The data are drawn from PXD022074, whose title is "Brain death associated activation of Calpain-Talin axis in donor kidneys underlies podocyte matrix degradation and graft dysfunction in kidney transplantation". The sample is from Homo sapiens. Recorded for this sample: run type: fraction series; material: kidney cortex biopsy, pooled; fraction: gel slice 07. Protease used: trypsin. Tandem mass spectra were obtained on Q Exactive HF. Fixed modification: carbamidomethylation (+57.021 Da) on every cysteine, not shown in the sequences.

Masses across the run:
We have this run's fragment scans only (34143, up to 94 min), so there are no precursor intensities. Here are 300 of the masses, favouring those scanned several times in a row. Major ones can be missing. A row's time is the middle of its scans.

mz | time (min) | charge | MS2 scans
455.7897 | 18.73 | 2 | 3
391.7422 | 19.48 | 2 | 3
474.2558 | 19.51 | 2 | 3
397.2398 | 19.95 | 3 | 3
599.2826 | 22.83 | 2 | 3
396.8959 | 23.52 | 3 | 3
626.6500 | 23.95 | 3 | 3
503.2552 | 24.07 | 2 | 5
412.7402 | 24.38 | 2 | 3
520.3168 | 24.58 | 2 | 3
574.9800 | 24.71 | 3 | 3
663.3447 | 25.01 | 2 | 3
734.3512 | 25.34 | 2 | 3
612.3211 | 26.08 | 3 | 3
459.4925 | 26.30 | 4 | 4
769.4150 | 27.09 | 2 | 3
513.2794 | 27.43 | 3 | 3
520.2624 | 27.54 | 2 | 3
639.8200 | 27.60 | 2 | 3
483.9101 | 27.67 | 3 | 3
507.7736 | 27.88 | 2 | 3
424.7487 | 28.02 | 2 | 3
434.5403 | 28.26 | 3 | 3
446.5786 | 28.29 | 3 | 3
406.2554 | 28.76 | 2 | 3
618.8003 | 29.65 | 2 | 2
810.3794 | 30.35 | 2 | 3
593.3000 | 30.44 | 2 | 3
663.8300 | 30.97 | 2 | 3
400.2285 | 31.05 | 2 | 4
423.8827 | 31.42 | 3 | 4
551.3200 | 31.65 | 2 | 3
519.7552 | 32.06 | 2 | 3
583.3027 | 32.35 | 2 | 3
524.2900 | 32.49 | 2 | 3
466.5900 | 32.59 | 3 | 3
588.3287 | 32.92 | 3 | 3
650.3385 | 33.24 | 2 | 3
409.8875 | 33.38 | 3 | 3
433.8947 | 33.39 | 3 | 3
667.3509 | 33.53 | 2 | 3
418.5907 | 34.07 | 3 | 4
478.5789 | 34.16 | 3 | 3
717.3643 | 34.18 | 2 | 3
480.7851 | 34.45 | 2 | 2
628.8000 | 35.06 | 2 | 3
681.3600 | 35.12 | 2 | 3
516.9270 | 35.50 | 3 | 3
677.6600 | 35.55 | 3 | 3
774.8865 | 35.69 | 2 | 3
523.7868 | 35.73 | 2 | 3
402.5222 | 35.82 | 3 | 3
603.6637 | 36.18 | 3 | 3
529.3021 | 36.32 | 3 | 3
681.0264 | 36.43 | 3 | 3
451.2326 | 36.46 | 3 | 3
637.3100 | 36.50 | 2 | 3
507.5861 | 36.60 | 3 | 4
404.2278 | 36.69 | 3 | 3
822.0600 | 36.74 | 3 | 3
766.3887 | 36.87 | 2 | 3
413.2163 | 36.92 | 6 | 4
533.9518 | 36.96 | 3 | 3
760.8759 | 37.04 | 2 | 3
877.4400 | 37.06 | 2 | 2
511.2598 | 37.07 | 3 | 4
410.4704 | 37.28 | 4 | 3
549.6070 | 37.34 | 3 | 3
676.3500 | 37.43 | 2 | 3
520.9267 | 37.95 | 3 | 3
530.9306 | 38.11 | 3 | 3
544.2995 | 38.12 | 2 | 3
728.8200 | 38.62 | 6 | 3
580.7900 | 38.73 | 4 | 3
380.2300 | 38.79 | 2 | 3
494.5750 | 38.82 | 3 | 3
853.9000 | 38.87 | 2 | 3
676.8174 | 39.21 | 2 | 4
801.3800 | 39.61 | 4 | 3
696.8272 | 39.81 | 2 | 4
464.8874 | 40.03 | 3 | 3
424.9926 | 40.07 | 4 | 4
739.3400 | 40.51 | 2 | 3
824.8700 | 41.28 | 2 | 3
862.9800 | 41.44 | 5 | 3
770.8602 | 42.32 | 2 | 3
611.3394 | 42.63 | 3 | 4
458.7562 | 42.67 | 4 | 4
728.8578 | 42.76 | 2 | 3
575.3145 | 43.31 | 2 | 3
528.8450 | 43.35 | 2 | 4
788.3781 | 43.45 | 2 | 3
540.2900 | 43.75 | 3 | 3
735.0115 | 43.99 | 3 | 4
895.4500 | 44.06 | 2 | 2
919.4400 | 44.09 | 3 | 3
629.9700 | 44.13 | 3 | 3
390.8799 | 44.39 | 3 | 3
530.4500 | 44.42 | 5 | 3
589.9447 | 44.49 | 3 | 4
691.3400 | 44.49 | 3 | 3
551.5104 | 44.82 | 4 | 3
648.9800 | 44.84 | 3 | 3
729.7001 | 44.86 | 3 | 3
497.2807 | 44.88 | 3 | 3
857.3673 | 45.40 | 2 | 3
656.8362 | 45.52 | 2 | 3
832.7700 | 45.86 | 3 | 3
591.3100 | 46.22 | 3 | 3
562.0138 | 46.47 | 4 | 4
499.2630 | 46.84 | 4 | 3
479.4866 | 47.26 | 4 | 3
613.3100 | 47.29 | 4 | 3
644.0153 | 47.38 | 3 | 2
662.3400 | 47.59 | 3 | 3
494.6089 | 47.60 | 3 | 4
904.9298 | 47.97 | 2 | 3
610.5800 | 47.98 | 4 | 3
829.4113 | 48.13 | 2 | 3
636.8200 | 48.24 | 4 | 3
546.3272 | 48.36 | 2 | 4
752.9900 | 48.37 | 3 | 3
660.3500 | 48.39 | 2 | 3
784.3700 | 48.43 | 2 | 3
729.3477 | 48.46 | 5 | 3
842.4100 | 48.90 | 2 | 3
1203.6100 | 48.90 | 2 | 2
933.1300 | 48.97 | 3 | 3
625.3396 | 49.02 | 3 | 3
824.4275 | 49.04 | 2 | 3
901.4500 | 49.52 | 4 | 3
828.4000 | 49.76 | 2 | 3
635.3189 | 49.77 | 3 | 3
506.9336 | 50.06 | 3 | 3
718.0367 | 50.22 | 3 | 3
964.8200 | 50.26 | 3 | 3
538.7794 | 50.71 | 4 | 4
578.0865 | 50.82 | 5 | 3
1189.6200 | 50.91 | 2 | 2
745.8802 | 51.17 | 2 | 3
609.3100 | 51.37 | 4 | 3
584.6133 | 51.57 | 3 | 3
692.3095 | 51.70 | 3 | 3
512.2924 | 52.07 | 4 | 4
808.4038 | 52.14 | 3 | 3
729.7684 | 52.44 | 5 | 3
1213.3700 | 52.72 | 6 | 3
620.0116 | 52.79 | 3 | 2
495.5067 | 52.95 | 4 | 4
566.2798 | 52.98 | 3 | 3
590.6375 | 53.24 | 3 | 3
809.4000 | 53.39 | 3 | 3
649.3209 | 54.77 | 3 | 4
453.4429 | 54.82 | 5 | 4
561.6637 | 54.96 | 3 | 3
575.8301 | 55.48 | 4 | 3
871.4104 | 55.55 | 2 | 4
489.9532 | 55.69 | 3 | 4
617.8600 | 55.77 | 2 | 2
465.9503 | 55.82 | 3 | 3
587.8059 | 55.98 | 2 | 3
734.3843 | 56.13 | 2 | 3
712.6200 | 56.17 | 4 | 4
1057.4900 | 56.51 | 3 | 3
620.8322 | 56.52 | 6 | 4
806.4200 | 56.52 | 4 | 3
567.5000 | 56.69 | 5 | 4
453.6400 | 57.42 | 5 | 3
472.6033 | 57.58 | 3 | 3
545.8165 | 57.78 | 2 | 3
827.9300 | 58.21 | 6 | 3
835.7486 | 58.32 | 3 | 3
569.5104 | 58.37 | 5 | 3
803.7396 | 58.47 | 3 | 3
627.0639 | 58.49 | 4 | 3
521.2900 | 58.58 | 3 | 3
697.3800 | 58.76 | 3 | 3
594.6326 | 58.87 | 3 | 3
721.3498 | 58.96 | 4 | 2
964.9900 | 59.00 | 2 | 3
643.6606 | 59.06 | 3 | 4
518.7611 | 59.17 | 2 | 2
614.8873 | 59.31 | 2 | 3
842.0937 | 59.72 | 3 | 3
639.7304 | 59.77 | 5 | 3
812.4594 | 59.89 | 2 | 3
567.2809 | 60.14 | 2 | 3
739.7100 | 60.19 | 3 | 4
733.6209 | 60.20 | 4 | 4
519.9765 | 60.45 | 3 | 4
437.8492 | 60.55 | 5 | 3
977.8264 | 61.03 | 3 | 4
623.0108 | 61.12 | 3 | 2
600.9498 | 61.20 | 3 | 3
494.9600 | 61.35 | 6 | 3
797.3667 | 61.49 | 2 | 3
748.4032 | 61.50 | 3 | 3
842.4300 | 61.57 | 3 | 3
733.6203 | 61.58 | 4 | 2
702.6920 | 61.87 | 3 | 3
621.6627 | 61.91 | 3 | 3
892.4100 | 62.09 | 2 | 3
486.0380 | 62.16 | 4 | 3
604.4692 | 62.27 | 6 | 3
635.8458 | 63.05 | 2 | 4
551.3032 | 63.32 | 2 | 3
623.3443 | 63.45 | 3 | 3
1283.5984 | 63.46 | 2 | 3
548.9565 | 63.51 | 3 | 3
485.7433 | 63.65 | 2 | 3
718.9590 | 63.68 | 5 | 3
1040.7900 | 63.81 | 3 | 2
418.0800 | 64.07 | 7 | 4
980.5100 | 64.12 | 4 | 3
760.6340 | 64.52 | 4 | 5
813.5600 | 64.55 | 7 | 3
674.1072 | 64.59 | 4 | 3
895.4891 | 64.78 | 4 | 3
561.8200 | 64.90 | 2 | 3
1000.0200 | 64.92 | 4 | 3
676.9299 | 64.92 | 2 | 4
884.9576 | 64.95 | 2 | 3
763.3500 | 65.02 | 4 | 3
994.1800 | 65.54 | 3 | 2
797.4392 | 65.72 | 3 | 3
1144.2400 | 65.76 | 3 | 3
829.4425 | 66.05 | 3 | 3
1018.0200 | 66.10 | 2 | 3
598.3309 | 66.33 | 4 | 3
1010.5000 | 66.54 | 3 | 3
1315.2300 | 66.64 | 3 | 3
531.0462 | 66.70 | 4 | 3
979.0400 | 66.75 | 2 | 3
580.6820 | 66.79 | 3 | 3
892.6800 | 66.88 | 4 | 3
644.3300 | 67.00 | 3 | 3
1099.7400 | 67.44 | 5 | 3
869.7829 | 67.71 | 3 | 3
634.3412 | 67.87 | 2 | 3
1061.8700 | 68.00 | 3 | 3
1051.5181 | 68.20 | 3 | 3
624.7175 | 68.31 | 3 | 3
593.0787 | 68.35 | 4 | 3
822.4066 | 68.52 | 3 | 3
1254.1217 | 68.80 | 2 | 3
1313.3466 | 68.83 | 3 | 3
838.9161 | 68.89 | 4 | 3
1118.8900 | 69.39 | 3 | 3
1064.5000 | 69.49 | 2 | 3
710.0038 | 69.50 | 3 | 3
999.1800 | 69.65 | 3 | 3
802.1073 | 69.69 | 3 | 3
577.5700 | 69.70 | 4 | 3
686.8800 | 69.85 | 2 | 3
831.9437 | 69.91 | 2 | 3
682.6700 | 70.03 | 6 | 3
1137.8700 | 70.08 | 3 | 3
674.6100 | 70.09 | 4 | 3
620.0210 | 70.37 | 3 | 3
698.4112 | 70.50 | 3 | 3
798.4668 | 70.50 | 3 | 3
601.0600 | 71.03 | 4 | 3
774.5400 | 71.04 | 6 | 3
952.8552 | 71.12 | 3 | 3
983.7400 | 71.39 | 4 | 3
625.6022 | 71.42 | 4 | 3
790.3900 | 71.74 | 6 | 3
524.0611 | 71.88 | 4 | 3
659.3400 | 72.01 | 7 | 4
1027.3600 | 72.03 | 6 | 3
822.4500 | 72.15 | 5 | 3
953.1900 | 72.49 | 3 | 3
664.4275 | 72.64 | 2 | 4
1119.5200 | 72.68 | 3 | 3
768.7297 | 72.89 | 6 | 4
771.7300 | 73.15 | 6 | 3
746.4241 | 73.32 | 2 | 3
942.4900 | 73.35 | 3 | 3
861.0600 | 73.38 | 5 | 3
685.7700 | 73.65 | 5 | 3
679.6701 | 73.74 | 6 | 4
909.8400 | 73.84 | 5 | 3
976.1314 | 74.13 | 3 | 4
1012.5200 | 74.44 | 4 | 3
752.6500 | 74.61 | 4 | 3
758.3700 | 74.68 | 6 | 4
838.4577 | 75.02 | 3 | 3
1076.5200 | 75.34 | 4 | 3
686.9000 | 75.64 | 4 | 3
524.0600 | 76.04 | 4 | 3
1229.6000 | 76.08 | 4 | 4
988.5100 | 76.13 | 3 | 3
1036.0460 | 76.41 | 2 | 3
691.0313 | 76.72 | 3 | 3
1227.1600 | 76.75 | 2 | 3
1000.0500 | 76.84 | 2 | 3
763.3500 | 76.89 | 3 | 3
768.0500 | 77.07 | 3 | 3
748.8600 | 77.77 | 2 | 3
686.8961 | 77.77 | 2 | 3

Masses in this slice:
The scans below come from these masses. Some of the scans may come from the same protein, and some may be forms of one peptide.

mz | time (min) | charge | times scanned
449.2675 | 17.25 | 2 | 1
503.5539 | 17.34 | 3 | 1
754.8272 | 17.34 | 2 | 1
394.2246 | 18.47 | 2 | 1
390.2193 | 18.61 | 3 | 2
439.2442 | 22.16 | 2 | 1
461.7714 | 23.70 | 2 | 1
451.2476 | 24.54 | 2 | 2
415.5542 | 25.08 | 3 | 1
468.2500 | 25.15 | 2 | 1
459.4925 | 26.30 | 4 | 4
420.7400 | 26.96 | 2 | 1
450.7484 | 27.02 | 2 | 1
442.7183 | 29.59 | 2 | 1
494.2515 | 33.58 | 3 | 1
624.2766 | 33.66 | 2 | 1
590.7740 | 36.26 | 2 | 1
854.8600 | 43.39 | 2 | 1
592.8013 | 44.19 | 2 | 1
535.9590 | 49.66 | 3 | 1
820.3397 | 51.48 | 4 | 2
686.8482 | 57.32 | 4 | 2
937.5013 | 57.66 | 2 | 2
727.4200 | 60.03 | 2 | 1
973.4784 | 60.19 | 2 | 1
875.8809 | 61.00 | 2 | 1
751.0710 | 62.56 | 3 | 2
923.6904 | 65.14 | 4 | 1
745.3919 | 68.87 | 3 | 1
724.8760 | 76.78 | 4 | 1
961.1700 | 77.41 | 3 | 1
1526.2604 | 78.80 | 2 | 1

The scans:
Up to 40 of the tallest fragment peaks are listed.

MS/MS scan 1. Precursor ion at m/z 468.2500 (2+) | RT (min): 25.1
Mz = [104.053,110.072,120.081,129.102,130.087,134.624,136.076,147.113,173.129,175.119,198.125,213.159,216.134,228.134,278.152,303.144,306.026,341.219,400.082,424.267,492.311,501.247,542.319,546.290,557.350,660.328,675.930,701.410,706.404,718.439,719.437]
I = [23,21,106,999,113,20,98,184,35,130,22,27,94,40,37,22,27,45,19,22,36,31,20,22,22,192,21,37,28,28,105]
Assigned peaks: no assignments
Leading candidate: not identified

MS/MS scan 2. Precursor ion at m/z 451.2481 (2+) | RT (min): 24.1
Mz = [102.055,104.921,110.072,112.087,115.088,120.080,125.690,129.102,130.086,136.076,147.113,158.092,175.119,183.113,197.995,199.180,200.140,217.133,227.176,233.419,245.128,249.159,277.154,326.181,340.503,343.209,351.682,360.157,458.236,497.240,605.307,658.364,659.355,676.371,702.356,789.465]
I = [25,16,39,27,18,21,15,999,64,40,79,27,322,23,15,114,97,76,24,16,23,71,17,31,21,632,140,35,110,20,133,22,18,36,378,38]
Assigned peaks: 112.087 is R-NH3 immonium | 120.080 is F immonium | 158.092 is y1-NH3 | 175.119 is y1 | 183.113 is b2-NH3 | 200.140 is b2 | 217.133 is internal PF-CO | 245.128 is internal PF | 326.181 is y3-NH3 | 343.209 is y3 | 351.682 is y6++ | 360.157 is internal PFD | 458.236 is y4 | 605.307 is y5 | 702.356 is y6
Leading candidate: AKPFDPAR, probability 99%

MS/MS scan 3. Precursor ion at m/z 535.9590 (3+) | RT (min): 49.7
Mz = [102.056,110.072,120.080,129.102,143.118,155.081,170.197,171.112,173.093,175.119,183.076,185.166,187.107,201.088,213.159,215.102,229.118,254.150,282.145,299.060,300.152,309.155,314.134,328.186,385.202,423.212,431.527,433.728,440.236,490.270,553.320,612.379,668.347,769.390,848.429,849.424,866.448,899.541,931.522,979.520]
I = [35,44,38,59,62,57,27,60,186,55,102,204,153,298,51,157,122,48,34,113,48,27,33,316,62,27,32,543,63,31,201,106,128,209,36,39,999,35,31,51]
Assigned peaks: 102.056 is a1 | 110.072 is H immonium | 143.118 is internal AV-CO | 171.112 is internal AV | 173.093 is a2 | 175.119 is y1 | 183.076 is b2-H2O | 185.166 is internal VL-CO | 187.107 is internal DV-CO | 201.088 is b2 | 213.159 is internal VL | 215.102 is internal DV | 229.118 is internal LD | 282.145 is b3-H2O | 300.152 is b3 | 314.134 is internal PTD | 328.186 is internal VLD | 385.202 is y6++ | 423.212 is y3-NH3 | 433.728 is y7++ | 440.236 is y3 | 490.270 is y8++ | 553.320 is y4 | 668.347 is y5 | 769.390 is y6 | 849.424 is y7-NH3 | 866.448 is y7
Leading candidate: EAVLDVIPTDIHQR, probability 99%

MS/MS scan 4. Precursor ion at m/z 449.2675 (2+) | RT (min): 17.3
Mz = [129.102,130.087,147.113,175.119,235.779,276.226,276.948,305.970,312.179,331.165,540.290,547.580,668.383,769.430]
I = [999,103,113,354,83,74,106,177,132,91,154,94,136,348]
Assigned peaks: 175.119 is y1 | 312.179 is y2 | 540.290 is y4 | 668.383 is y5 | 769.430 is y6
Leading candidate: KTKVEHR, probability 99%

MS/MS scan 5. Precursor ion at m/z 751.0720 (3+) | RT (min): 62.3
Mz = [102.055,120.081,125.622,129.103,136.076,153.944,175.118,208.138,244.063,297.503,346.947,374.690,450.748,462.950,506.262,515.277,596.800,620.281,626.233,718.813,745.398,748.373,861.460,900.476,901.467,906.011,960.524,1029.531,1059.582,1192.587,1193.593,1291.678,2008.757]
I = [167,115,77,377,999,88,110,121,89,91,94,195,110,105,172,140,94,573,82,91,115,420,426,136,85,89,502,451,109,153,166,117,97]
Assigned peaks: 102.055 is E immonium | 136.076 is Y immonium | 175.118 is y1 | 374.690 is y6++ | 450.748 is b7++ | 506.262 is b8-H2O++ | 515.277 is b8++ | 596.800 is b9++ | 620.281 is y5 | 745.398 is precursor-NH3+++ | 748.373 is y6 | 861.460 is y7 | 900.476 is b7 | 960.524 is y8 | 1029.531 is b8 | 1059.582 is y9 | 1192.587 is b9 | 1193.593 is b9 13C | 1291.678 is b10
Leading candidate: QLRPLYEEYVVLKNEMAR, probability 90%

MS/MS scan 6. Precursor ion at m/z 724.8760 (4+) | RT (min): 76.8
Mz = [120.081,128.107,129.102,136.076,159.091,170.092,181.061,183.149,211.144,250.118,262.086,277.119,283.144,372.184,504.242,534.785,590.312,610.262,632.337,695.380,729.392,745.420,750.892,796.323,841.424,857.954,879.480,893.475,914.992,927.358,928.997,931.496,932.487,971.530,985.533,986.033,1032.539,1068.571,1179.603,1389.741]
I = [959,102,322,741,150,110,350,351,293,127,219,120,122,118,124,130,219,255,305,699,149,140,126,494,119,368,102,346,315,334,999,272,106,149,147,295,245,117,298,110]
Assigned peaks: 120.081 is F immonium | 129.102 is y1-H2O | 136.076 is Y immonium | 159.091 is W immonium | 183.149 is internal PL-CO | 211.144 is internal PL | 262.086 is b2 | 277.119 is internal FE | 372.184 is y3-NH3 | 504.242 is y4 | 534.785 is b9++ | 590.312 is y9++ | 632.337 is y5 | 695.380 is y11++ | 745.420 is y6 | 750.892 is y12-H2O++ | 841.424 is b7 | 931.496 is y7 | 1032.539 is y8 | 1068.571 is b9 | 1179.603 is y9 | 1389.741 is y11
Leading candidate: NM(ox)NVRPLLNYFEPLFTWLKDQNK, probability 90%

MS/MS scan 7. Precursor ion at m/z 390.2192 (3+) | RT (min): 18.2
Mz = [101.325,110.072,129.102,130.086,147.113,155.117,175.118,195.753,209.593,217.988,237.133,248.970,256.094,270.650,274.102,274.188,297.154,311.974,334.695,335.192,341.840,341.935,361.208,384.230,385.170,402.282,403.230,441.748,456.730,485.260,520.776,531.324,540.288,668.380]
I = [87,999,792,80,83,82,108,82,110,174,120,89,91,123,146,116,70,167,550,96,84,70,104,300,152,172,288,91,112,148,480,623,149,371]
Assigned peaks: 110.072 is H immonium | 129.102 is y1-H2O | 130.086 is y1-NH3 | 147.113 is y1 | 237.133 is internal VH | 256.094 is internal ASD-H2O | 274.102 is internal ASD | 334.695 is y5++ | 384.230 is y6++ | 385.170 is b4-NH3 | 402.282 is y3 | 441.748 is y7++ | 485.260 is y8++ | 520.776 is y9++ | 531.324 is y4 | 668.380 is y5
Leading candidate: KASDVHEVRK, probability 99%

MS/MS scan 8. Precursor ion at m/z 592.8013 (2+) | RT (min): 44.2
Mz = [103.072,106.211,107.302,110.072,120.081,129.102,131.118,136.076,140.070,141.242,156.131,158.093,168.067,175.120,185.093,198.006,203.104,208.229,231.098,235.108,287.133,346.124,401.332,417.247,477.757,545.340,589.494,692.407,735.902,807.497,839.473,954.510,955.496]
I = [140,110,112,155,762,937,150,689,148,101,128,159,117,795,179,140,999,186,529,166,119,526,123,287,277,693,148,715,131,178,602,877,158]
Assigned peaks: 120.081 is F immonium | 158.093 is y1-NH3 | 175.120 is y1 | 203.104 is a2 | 231.098 is b2 | 287.133 is y2-NH3 | 346.124 is b3 | 417.247 is y3 | 477.757 is y7++ | 545.340 is y4 | 692.407 is y5 | 839.473 is y6 | 954.510 is y7
Leading candidate: TEDFFKLER, probability 99%

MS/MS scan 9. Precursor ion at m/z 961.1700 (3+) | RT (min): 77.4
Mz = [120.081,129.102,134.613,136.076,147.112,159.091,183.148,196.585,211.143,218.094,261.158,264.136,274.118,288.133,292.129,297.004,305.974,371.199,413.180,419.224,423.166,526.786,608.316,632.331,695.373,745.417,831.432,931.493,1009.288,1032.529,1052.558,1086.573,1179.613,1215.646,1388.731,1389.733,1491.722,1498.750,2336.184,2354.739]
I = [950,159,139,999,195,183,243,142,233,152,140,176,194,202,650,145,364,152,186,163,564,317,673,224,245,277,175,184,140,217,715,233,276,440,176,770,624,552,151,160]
Assigned peaks: 120.081 is F immonium | 129.102 is y1-H2O | 136.076 is Y immonium | 147.112 is y1 | 159.091 is W immonium | 183.148 is internal PL-CO | 211.143 is internal PL | 218.094 is a2 | 261.158 is y2 | 288.133 is internal TW | 371.199 is y3-H2O | 526.786 is b9++ | 608.316 is b10++ | 632.331 is y5 | 695.373 is y11++ | 745.417 is y6 | 931.493 is y7 | 1032.529 is y8 | 1052.558 is b9 | 1179.613 is y9 | 1215.646 is b10 | 1389.733 is y11 | 1491.722 is b12
Leading candidate: NMNVRPLLNYFEPLFTWLKDQNK via the M+1 peak, probability 90%

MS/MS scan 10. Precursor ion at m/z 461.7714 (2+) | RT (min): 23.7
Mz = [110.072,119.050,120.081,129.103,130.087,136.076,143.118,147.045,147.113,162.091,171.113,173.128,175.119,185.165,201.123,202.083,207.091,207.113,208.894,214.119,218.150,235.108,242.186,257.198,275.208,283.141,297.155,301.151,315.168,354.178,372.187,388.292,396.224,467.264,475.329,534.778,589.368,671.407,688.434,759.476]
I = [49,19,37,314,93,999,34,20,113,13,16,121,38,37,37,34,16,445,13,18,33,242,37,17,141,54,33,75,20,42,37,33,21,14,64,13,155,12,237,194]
Assigned peaks: 129.103 is y1-H2O | 130.087 is y1-NH3 | 136.076 is Y immonium | 143.118 is internal AV-CO | 147.113 is y1 | 171.113 is internal AV | 173.128 is internal SI-CO | 201.123 is internal SI | 202.083 is internal NS | 207.113 is a2 | 214.119 is internal VN | 235.108 is b2 | 242.186 is internal IK | 257.198 is y2-H2O | 275.208 is y2 | 283.141 is internal VNS-H2O | 297.155 is internal NSI-H2O | 301.151 is internal VNS | 315.168 is internal NSI | 372.187 is internal AVNS | 388.292 is y3 | 475.329 is y4 | 589.368 is y5 | 671.407 is y6-NH3 | 688.434 is y6 | 759.476 is y7
Leading candidate: YAVNSIKK, probability 99%

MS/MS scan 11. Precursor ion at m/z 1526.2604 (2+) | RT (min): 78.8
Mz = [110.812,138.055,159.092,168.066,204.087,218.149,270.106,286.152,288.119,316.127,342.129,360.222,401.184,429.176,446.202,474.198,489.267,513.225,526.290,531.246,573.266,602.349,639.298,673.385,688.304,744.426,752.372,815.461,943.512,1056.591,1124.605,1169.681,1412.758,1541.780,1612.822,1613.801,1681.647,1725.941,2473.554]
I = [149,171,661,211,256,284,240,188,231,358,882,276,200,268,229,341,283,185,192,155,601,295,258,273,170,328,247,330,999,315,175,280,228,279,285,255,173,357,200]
Assigned peaks: 159.092 is W immonium | 218.149 is y2 | 270.106 is b3-H2O | 286.152 is internal WV | 288.119 is b3 | 316.127 is internal EW | 342.129 is internal DPE | 360.222 is y4 | 446.202 is a4 | 474.198 is b4 | 489.267 is y5 | 573.266 is b5 | 602.349 is y6 | 639.298 is internal PEDPTV | 673.385 is y7 | 688.304 is b6 | 744.426 is y8 | 815.461 is y9 | 943.512 is y11 | 1056.591 is y12 | 1169.681 is y13 | 1412.758 is y15 | 1612.822 is y17 | 1725.941 is y18
Leading candidate: GTEWVDPEDPTVIAENELLGAAAAIEAAAK, probability 99%

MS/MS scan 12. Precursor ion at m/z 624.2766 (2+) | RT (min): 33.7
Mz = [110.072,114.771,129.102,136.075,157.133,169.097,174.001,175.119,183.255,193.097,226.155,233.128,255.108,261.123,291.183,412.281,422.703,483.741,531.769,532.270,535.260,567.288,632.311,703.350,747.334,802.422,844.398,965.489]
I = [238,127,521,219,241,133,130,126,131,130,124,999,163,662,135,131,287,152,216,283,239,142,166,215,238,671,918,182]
Assigned peaks: 175.119 is y1 | 422.703 is y7++ | 535.260 is y4 | 747.334 is y6 | 844.398 is y7
Leading candidate: MGGSAPPDSSWR, probability 90%

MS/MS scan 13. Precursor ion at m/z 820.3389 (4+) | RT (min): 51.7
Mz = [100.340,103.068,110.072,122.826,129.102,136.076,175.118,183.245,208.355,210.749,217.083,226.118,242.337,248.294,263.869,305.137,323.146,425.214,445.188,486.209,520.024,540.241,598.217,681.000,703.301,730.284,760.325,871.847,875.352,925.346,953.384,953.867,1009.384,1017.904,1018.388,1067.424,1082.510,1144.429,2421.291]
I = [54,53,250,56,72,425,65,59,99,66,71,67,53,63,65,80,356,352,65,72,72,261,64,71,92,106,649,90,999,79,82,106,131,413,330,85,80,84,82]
Assigned peaks: 110.072 is H immonium | 136.076 is Y immonium | 175.118 is y1 | 305.137 is b3-H2O | 323.146 is b3 | 425.214 is y3 | 486.209 is b4 | 540.241 is y4 | 598.217 is b5-NH3 | 703.301 is y5 | 730.284 is b6 | 760.325 is y6 | 871.847 is b14++ | 875.352 is y7 | 953.384 is b15++ | 1009.384 is b16-NH3++ | 1017.904 is b16++ | 1067.424 is b17++
Leading candidate: ANHYEDYGDYWRGDYEVNGVDGYDYSR, probability 99%

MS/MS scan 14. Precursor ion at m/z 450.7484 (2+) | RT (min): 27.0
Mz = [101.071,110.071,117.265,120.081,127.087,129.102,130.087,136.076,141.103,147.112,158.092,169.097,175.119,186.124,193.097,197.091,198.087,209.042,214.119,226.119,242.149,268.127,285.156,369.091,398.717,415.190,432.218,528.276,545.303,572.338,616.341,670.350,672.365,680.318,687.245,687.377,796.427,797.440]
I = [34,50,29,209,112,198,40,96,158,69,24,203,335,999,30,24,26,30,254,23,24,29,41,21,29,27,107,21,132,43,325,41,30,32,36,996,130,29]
Assigned peaks: 101.071 is Q immonium | 158.092 is y1-NH3 | 175.119 is y1 | 186.124 is a2 | 197.091 is b2-NH3 | 214.119 is b2 | 242.149 is internal LQ | 268.127 is b3-NH3 | 285.156 is b3 | 415.190 is y3-NH3 | 432.218 is y3 | 528.276 is y4-NH3 | 545.303 is y4 | 616.341 is y5 | 670.350 is y6-NH3 | 687.377 is y6
Leading candidate: NVAALQER, probability 99%

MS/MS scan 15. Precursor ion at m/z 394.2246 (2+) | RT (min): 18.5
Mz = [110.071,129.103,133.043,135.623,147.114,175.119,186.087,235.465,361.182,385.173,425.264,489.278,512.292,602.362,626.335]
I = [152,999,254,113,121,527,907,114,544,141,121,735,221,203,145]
Assigned peaks: 175.119 is y1 | 186.087 is b2 | 361.182 is y3 | 489.278 is y4 | 602.362 is y5
Leading candidate: ANIKGER, probability 98%

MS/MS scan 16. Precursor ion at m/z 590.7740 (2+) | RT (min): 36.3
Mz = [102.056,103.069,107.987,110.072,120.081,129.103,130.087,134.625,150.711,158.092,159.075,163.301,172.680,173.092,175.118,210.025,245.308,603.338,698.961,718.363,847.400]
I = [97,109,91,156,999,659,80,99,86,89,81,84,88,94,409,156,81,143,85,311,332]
Assigned peaks: no assignments
Leading candidate: unidentified

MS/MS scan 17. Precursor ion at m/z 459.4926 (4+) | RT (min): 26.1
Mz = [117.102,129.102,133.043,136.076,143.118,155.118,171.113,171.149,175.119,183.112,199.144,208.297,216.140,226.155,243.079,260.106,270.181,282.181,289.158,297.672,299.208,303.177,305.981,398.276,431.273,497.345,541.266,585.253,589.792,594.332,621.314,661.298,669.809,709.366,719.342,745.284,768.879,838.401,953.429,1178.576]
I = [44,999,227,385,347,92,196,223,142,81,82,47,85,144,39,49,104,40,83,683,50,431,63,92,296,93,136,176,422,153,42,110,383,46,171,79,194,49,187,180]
Assigned peaks: 136.076 is Y immonium | 175.119 is y1 | 289.158 is y2 | 541.266 is y10++ | 589.792 is y11++ | 1178.576 is y11
Leading candidate: TSLPTVGPSGLYSPSTNR via the M+1 peak, probability 40%

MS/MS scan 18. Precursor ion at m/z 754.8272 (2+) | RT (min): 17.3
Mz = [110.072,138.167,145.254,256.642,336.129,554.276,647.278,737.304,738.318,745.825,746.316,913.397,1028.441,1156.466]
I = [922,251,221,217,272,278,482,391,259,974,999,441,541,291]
Assigned peaks: 110.072 is H immonium | 336.129 is b3-NH3 | 554.276 is y5 | 647.278 is y11++ | 745.825 is precursor-H2O++ | 746.316 is precursor-NH3++ | 913.397 is y8 | 1028.441 is y9
Leading candidate: QSHQDEETGHGQR, probability 90%

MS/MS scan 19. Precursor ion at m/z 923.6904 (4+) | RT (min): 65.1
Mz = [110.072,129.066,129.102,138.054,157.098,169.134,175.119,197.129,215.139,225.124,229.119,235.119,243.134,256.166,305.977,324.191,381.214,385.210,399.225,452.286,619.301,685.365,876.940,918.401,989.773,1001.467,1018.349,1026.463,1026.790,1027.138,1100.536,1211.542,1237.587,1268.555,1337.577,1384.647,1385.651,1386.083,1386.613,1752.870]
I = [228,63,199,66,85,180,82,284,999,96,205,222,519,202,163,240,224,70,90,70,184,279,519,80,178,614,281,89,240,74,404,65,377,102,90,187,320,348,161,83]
Assigned peaks: 110.072 is H immonium | 129.102 is internal VG-CO | 157.098 is internal VG | 169.134 is internal PV-CO | 175.119 is y1 | 197.129 is internal PV | 215.139 is a2 | 225.124 is b2-H2O | 229.119 is internal VE | 235.119 is internal PH | 243.134 is b2 | 256.166 is internal VGV | 324.191 is b3-H2O | 381.214 is b4-H2O | 385.210 is internal GVVE | 399.225 is b4 | 619.301 is y10++ | 685.365 is y5 | 876.940 is y15++ | 1001.467 is y8 | 1100.536 is y9 | 1237.587 is y10 | 1268.555 is y21++ | 1384.647 is y11 | 1752.870 is y15
Leading candidate: EIVGVVEPVPHDETYCDPASLFHVSNDYSFIR, probability 90%

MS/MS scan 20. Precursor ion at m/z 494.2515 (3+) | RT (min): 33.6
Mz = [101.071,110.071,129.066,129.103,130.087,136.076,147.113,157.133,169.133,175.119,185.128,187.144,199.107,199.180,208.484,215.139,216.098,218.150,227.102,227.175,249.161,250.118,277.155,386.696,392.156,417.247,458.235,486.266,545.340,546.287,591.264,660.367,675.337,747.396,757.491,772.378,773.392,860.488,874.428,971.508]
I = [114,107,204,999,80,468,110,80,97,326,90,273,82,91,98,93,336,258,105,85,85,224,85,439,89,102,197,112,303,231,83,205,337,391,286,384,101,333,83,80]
Assigned peaks: 101.071 is Q immonium | 129.103 is y1-H2O | 130.087 is y1-NH3 | 136.076 is Y immonium | 147.113 is y1 | 216.098 is b2 | 392.156 is internal NNY | 486.266 is y8-NH3++ | 545.340 is y4 | 660.367 is y5 | 747.396 is y6 | 860.488 is y7 | 971.508 is y8-NH3
Leading candidate: TNNYQLSDELRK, probability 99%

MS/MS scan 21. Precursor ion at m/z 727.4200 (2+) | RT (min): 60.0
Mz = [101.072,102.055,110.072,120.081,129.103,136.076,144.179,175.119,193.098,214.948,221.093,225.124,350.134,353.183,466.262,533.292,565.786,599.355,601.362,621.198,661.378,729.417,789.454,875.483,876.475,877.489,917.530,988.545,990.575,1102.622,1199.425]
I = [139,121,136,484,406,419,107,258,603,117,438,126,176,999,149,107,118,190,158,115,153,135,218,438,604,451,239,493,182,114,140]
Assigned peaks: 101.072 is Q immonium | 102.055 is E immonium | 175.119 is y1 | 225.124 is b2 | 353.183 is b3 | 466.262 is b4 | 661.378 is y5 | 789.454 is y6 | 917.530 is y7 | 988.545 is y8
Leading candidate: (pyro)-QIQLAQKLEIMR, probability 90%

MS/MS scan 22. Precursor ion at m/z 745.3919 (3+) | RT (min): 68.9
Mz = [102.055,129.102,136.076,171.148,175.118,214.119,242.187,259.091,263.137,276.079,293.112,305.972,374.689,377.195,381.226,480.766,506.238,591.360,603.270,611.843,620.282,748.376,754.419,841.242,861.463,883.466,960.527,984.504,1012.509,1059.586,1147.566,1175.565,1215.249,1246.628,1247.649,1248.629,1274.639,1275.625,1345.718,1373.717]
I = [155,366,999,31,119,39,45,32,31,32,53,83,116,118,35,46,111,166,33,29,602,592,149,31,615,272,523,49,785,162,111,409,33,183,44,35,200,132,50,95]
Compared with scan 5, the neutral mass is about 17.04 Da lighter. Shared peaks include that scan's y1, y5, y6, y6++, y7, y8 and y9. Shifted by that mass: scan 5's b8 to 1012.509, b9 to 1175.565, b10 to 1274.639.
Assigned peaks: 102.055 is E immonium | 136.076 is Y immonium | 175.118 is y1 | 242.187 is internal LK | 259.091 is internal EE | 263.137 is internal YV | 293.112 is internal YE | 374.689 is y6++ | 377.195 is y3 | 381.226 is b3 | 480.766 is y8++ | 506.238 is y4 | 591.360 is b5 | 620.282 is y5 | 748.376 is y6 | 754.419 is b6 | 861.463 is y7 | 883.466 is b7 | 960.527 is y8 | 1012.509 is b8 | 1059.586 is y9 | 1175.565 is b9 | 1274.639 is b10 | 1345.718 is a11 | 1373.717 is b11
Leading candidate: (pyro)-QLRPLYEEYVVLKNEMAR, probability 99%

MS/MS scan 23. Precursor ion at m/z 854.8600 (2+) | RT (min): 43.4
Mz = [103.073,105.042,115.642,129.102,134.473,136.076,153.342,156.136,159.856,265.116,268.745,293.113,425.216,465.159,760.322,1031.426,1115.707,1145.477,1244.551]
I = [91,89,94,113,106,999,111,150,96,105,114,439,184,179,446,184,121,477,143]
Assigned peaks: 136.076 is Y immonium | 265.116 is internal YE-CO | 293.113 is internal YE | 425.216 is y3 | 465.159 is b4 | 760.322 is y6 | 1031.426 is y9 | 1145.477 is y10 | 1244.551 is y11
Leading candidate: GDYEVNGVDGYDYSR, probability 90%

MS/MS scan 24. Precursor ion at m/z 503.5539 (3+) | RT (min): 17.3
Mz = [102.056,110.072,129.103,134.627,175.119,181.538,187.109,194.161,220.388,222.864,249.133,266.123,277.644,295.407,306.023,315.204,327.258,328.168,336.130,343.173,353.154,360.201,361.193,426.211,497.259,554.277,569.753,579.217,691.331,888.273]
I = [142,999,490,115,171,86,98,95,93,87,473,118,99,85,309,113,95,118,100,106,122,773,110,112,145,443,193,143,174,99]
Assigned peaks: 102.056 is E immonium | 110.072 is H immonium | 175.119 is y1 | 249.133 is y4++ | 277.644 is y5++ | 328.168 is y6++ | 336.130 is b3-NH3 | 343.173 is y3-NH3 | 353.154 is b3 | 360.201 is y3 | 497.259 is y4 | 554.277 is y5 | 569.753 is y10-H2O++ | 579.217 is b5-NH3
Leading candidate: QSHQDEETGHGQR, probability 99%

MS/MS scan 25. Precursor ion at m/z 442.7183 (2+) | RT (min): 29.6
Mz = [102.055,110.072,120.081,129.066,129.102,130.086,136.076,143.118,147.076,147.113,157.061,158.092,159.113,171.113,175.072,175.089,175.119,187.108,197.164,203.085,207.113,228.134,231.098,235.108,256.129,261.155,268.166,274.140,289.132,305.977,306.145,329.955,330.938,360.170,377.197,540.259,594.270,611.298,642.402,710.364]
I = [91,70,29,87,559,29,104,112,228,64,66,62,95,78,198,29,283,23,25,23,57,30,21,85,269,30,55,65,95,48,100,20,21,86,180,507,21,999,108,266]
Assigned peaks: 136.076 is Y immonium | 143.118 is internal VA-CO | 147.076 is a2 | 157.061 is b2-H2O | 158.092 is y1-NH3 | 159.113 is internal SV-CO | 171.113 is internal VA | 175.072 is b2 | 175.089 is internal AM-CO | 175.119 is y1 | 187.108 is internal SV | 203.085 is internal AM | 207.113 is internal AY-CO | 235.108 is internal AY | 256.129 is b3-H2O | 274.140 is b3 | 289.132 is y2-NH3 | 306.145 is internal AYA | 360.170 is y3-NH3 | 377.197 is y3 | 540.259 is y4 | 594.270 is y5-NH3 | 611.298 is y5 | 710.364 is y6
Leading candidate: SSVAYAMR, probability 99%

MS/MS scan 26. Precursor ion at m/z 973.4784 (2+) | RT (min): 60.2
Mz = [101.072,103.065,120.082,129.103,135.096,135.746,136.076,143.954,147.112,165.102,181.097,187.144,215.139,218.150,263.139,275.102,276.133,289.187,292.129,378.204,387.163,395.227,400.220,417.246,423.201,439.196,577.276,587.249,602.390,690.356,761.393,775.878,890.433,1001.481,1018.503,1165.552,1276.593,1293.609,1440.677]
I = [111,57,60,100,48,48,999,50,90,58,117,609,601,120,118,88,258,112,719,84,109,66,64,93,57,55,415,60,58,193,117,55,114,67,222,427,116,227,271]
Assigned peaks: 101.072 is Q immonium | 120.082 is F immonium | 129.103 is y1-H2O | 136.076 is Y immonium | 147.112 is y1 | 187.144 is a2 | 215.139 is b2 | 218.150 is y2 | 276.133 is internal QF | 289.187 is y3 | 292.129 is internal YQ | 378.204 is b3 | 400.220 is y4-NH3 | 417.246 is y4 | 423.201 is internal FQF | 439.196 is internal YQF | 577.276 is y5 | 690.356 is y6 | 761.393 is y7 | 775.878 is y13-H2O++ | 890.433 is y8 | 1001.481 is y9-NH3 | 1018.503 is y9 | 1165.552 is y10 | 1276.593 is y11-NH3 | 1293.609 is y11 | 1440.677 is y12
Leading candidate: TLYQFQFQEALCQAAK, probability 99%

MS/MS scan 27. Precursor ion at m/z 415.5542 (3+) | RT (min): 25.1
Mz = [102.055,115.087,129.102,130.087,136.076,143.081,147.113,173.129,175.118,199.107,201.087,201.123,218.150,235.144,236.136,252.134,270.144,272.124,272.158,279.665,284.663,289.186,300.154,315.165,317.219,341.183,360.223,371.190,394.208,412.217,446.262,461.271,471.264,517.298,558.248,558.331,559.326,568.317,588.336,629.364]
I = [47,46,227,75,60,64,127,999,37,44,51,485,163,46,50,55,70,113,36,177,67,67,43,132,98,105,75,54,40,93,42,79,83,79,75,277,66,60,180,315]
Assigned peaks: 102.055 is E immonium | 129.102 is y1-H2O | 130.087 is y1-NH3 | 147.113 is y1 | 201.123 is y2-NH3 | 218.150 is y2 | 272.124 is internal AAE | 300.154 is internal EVA | 315.165 is b3 | 317.219 is y3 | 371.190 is internal EVAA | 446.262 is y4 | 517.298 is y5 | 558.248 is b5 | 588.336 is y6
Leading candidate: ADKNEVAAEVAK, probability 99%

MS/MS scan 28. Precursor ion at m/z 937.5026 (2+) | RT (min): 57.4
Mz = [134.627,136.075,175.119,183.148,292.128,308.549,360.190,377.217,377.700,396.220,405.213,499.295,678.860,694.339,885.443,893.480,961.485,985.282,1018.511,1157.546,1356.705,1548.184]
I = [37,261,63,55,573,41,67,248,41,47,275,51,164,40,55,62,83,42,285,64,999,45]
Assigned peaks: 136.075 is Y immonium | 175.119 is y1 | 292.128 is b3 | 377.217 is a4 | 396.220 is internal PLQG | 405.213 is b4 | 678.860 is y13++ | 694.339 is y6 | 893.480 is y17-NH3++ | 961.485 is y9 | 1018.511 is y10 | 1356.705 is y13
Leading candidate: AGYIIPLQGPGLTTTESR, probability 90%

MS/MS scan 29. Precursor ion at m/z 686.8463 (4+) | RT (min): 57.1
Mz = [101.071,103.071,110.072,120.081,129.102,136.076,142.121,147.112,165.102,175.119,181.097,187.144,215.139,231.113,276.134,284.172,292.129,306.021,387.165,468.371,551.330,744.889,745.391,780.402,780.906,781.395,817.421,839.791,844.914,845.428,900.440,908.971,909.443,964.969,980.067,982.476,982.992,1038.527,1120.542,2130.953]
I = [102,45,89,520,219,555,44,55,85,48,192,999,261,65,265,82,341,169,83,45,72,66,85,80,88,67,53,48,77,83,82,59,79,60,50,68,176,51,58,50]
Assigned peaks: 101.071 is Q immonium | 110.072 is H immonium | 120.081 is F immonium | 129.102 is y1-H2O | 136.076 is Y immonium | 147.112 is y1 | 187.144 is a2 | 215.139 is b2 | 276.134 is internal QF | 284.172 is y2 | 292.129 is internal YQ | 551.330 is y5 | 744.889 is y13++ | 745.391 is y13++ 13C | 780.402 is y14++ | 780.906 is y14++ 13C | 781.395 is b6 | 817.421 is y7 | 844.914 is y15++ | 900.440 is y16-NH3++ | 908.971 is y16++ | 982.476 is y17++
Leading candidate: TLYQFQFQEALCQAAKHEGPLHK, probability 90%

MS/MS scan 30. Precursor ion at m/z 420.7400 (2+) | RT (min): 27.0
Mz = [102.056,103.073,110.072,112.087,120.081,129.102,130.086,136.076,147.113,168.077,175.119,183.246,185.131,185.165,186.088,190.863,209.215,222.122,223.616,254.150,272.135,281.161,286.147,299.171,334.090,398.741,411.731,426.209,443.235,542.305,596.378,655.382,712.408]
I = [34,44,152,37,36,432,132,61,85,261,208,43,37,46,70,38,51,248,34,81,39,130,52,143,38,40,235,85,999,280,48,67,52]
Assigned peaks: 112.087 is R-NH3 immonium | 168.077 is b2-H2O | 175.119 is y1 | 186.088 is b2 | 222.122 is y4++ | 254.150 is internal VPG | 272.135 is y2-NH3 | 281.161 is b3-H2O | 299.171 is b3 | 411.731 is precursor-H2O++ | 426.209 is y4-NH3 | 443.235 is y4 | 542.305 is y5 | 655.382 is y6 | 712.408 is y7
Leading candidate: QGIVPGNR, probability 99%

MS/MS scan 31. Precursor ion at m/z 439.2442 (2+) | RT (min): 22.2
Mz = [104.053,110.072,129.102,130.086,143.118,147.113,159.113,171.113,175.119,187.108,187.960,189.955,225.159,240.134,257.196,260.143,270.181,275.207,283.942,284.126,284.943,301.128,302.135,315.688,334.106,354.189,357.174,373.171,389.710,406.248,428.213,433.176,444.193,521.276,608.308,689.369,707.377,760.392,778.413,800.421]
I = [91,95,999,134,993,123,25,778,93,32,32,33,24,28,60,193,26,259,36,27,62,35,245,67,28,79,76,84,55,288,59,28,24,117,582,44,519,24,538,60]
Assigned peaks: 104.053 is M immonium | 129.102 is y1-H2O | 130.086 is y1-NH3 | 143.118 is a2 | 147.113 is y1 | 159.113 is internal VS-CO | 171.113 is b2 | 187.108 is internal VS | 257.196 is y2-H2O | 260.143 is internal MK | 270.181 is b3 | 275.207 is y2 | 284.126 is internal VSD-H2O | 302.135 is internal VSD | 334.106 is internal SDM | 354.189 is y6++ | 373.171 is internal AVSD | 389.710 is y7++ | 406.248 is y3 | 433.176 is internal VSDM | 521.276 is y4 | 608.308 is y5 | 689.369 is y6-H2O | 707.377 is y6 | 778.413 is y7
Leading candidate: VAVSDMKK, probability 99%

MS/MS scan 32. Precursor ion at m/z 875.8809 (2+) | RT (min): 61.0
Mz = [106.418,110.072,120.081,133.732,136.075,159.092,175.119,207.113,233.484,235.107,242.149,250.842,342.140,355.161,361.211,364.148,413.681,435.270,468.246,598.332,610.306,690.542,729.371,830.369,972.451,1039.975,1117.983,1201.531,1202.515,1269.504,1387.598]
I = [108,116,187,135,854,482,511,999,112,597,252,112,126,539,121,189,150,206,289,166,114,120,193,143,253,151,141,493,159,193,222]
Assigned peaks: 120.081 is F immonium | 136.075 is Y immonium | 159.092 is W immonium | 175.119 is y1 | 207.113 is a2 | 235.107 is b2 | 364.148 is b3 | 435.270 is y3 | 598.332 is y4 | 729.371 is y5 | 972.451 is y7 | 1201.531 is y9 | 1387.598 is y10
Leading candidate: AYEWNDNEMYLFR, probability 99%

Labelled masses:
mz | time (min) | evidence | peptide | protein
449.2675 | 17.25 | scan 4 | KTKVEHR | C6
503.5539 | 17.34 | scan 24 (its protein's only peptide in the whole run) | QSHQDEETGHGQR | HRC (rests on one peptide)
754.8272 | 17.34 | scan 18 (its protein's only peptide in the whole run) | QSHQDEETGHGQR | HRC (rests on one peptide)
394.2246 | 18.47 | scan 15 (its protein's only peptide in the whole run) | ANIKGER | USP16 (rests on one peptide)
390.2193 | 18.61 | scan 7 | KASDVHEVRK | PKM
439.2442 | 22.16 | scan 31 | VAVSDMKK | ACO1
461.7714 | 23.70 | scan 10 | YAVNSIKK | HGS
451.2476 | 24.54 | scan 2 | AKPFDPAR | BCAR1
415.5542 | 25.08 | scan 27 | ADKNEVAAEVAK | MARS1
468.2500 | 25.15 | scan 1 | unlabelled | -
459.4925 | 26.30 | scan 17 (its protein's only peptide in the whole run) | TSLPTVGPSGLYSPSTNR via the M+1 peak (only a guess) | ATF7IP, if the peptide is right (rests on one peptide)
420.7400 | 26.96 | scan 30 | QGIVPGNR | BCAR1 (or a close relative)
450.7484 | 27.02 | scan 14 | NVAALQER | GRIPAP1
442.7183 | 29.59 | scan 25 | SSVAYAMR | ACE2
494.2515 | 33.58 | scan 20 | TNNYQLSDELRK | GRIPAP1
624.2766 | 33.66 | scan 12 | MGGSAPPDSSWR | FOLH1 (or a close relative)
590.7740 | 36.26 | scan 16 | unlabelled | -
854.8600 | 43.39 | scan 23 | GDYEVNGVDGYDYSR | ACE2
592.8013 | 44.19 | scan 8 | TEDFFKLER | FOLH1 (or a close relative)
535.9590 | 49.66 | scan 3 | EAVLDVIPTDIHQR | FBP1
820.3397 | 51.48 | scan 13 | ANHYEDYGDYWRGDYEVNGVDGYDYSR | ACE2
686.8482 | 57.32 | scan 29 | TLYQFQFQEALCQAAKHEGPLHK | ACE2
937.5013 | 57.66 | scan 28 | AGYIIPLQGPGLTTTESR | GAA
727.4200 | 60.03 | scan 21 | (pyro)-QIQLAQKLEIMR | HGS
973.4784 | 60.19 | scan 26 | TLYQFQFQEALCQAAK | ACE2
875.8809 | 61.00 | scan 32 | AYEWNDNEMYLFR | ACE2
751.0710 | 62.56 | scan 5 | QLRPLYEEYVVLKNEMAR | ACE2
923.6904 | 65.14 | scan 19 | EIVGVVEPVPHDETYCDPASLFHVSNDYSFIR | ACE2
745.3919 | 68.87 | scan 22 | (pyro)-QLRPLYEEYVVLKNEMAR | ACE2
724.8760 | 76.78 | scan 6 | NM(ox)NVRPLLNYFEPLFTWLKDQNK | ACE2
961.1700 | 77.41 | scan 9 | NMNVRPLLNYFEPLFTWLKDQNK via the M+1 peak | ACE2
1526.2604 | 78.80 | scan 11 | GTEWVDPEDPTVIAENELLGAAAAIEAAAK | TLN1

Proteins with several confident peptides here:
- Scans 2 and 30: 2 peptides of Breast cancer anti-estrogen resistance protein 1 (BCAR1, P56945). These scans cover residues 52-59 and 336-343 of its 870 residues. 1 of the peptides could also come from a close relative.
- Scans 5, 6, 9, 13, 19, 22, 23, 25, 26, 29 and 32: 9 peptides of Angiotensin-converting enzyme 2 (ACE2, Q9BYF1). These scans cover residues 175-219, 483-514, 519-541, 578-600 and 632-652 of its 805 residues.
- Scans 8 and 12: 2 peptides of Glutamate carboxypeptidase 2 (FOLH1, Q04609). These scans cover residues 182-190 and 309-320 of its 750 residues. Each could also come from a close relative.
- Scans 10 and 21: 2 peptides of Hepatocyte growth factor-regulated tyrosine kinase substrate (HGS, O14964). These scans cover residues 44-51 and 507-518 of its 777 residues.
- Scans 14 and 20: 2 peptides of GRIP1-associated protein 1 (GRIPAP1, Q4V328). These scans cover residues 22-33 and 150-157 of its 841 residues.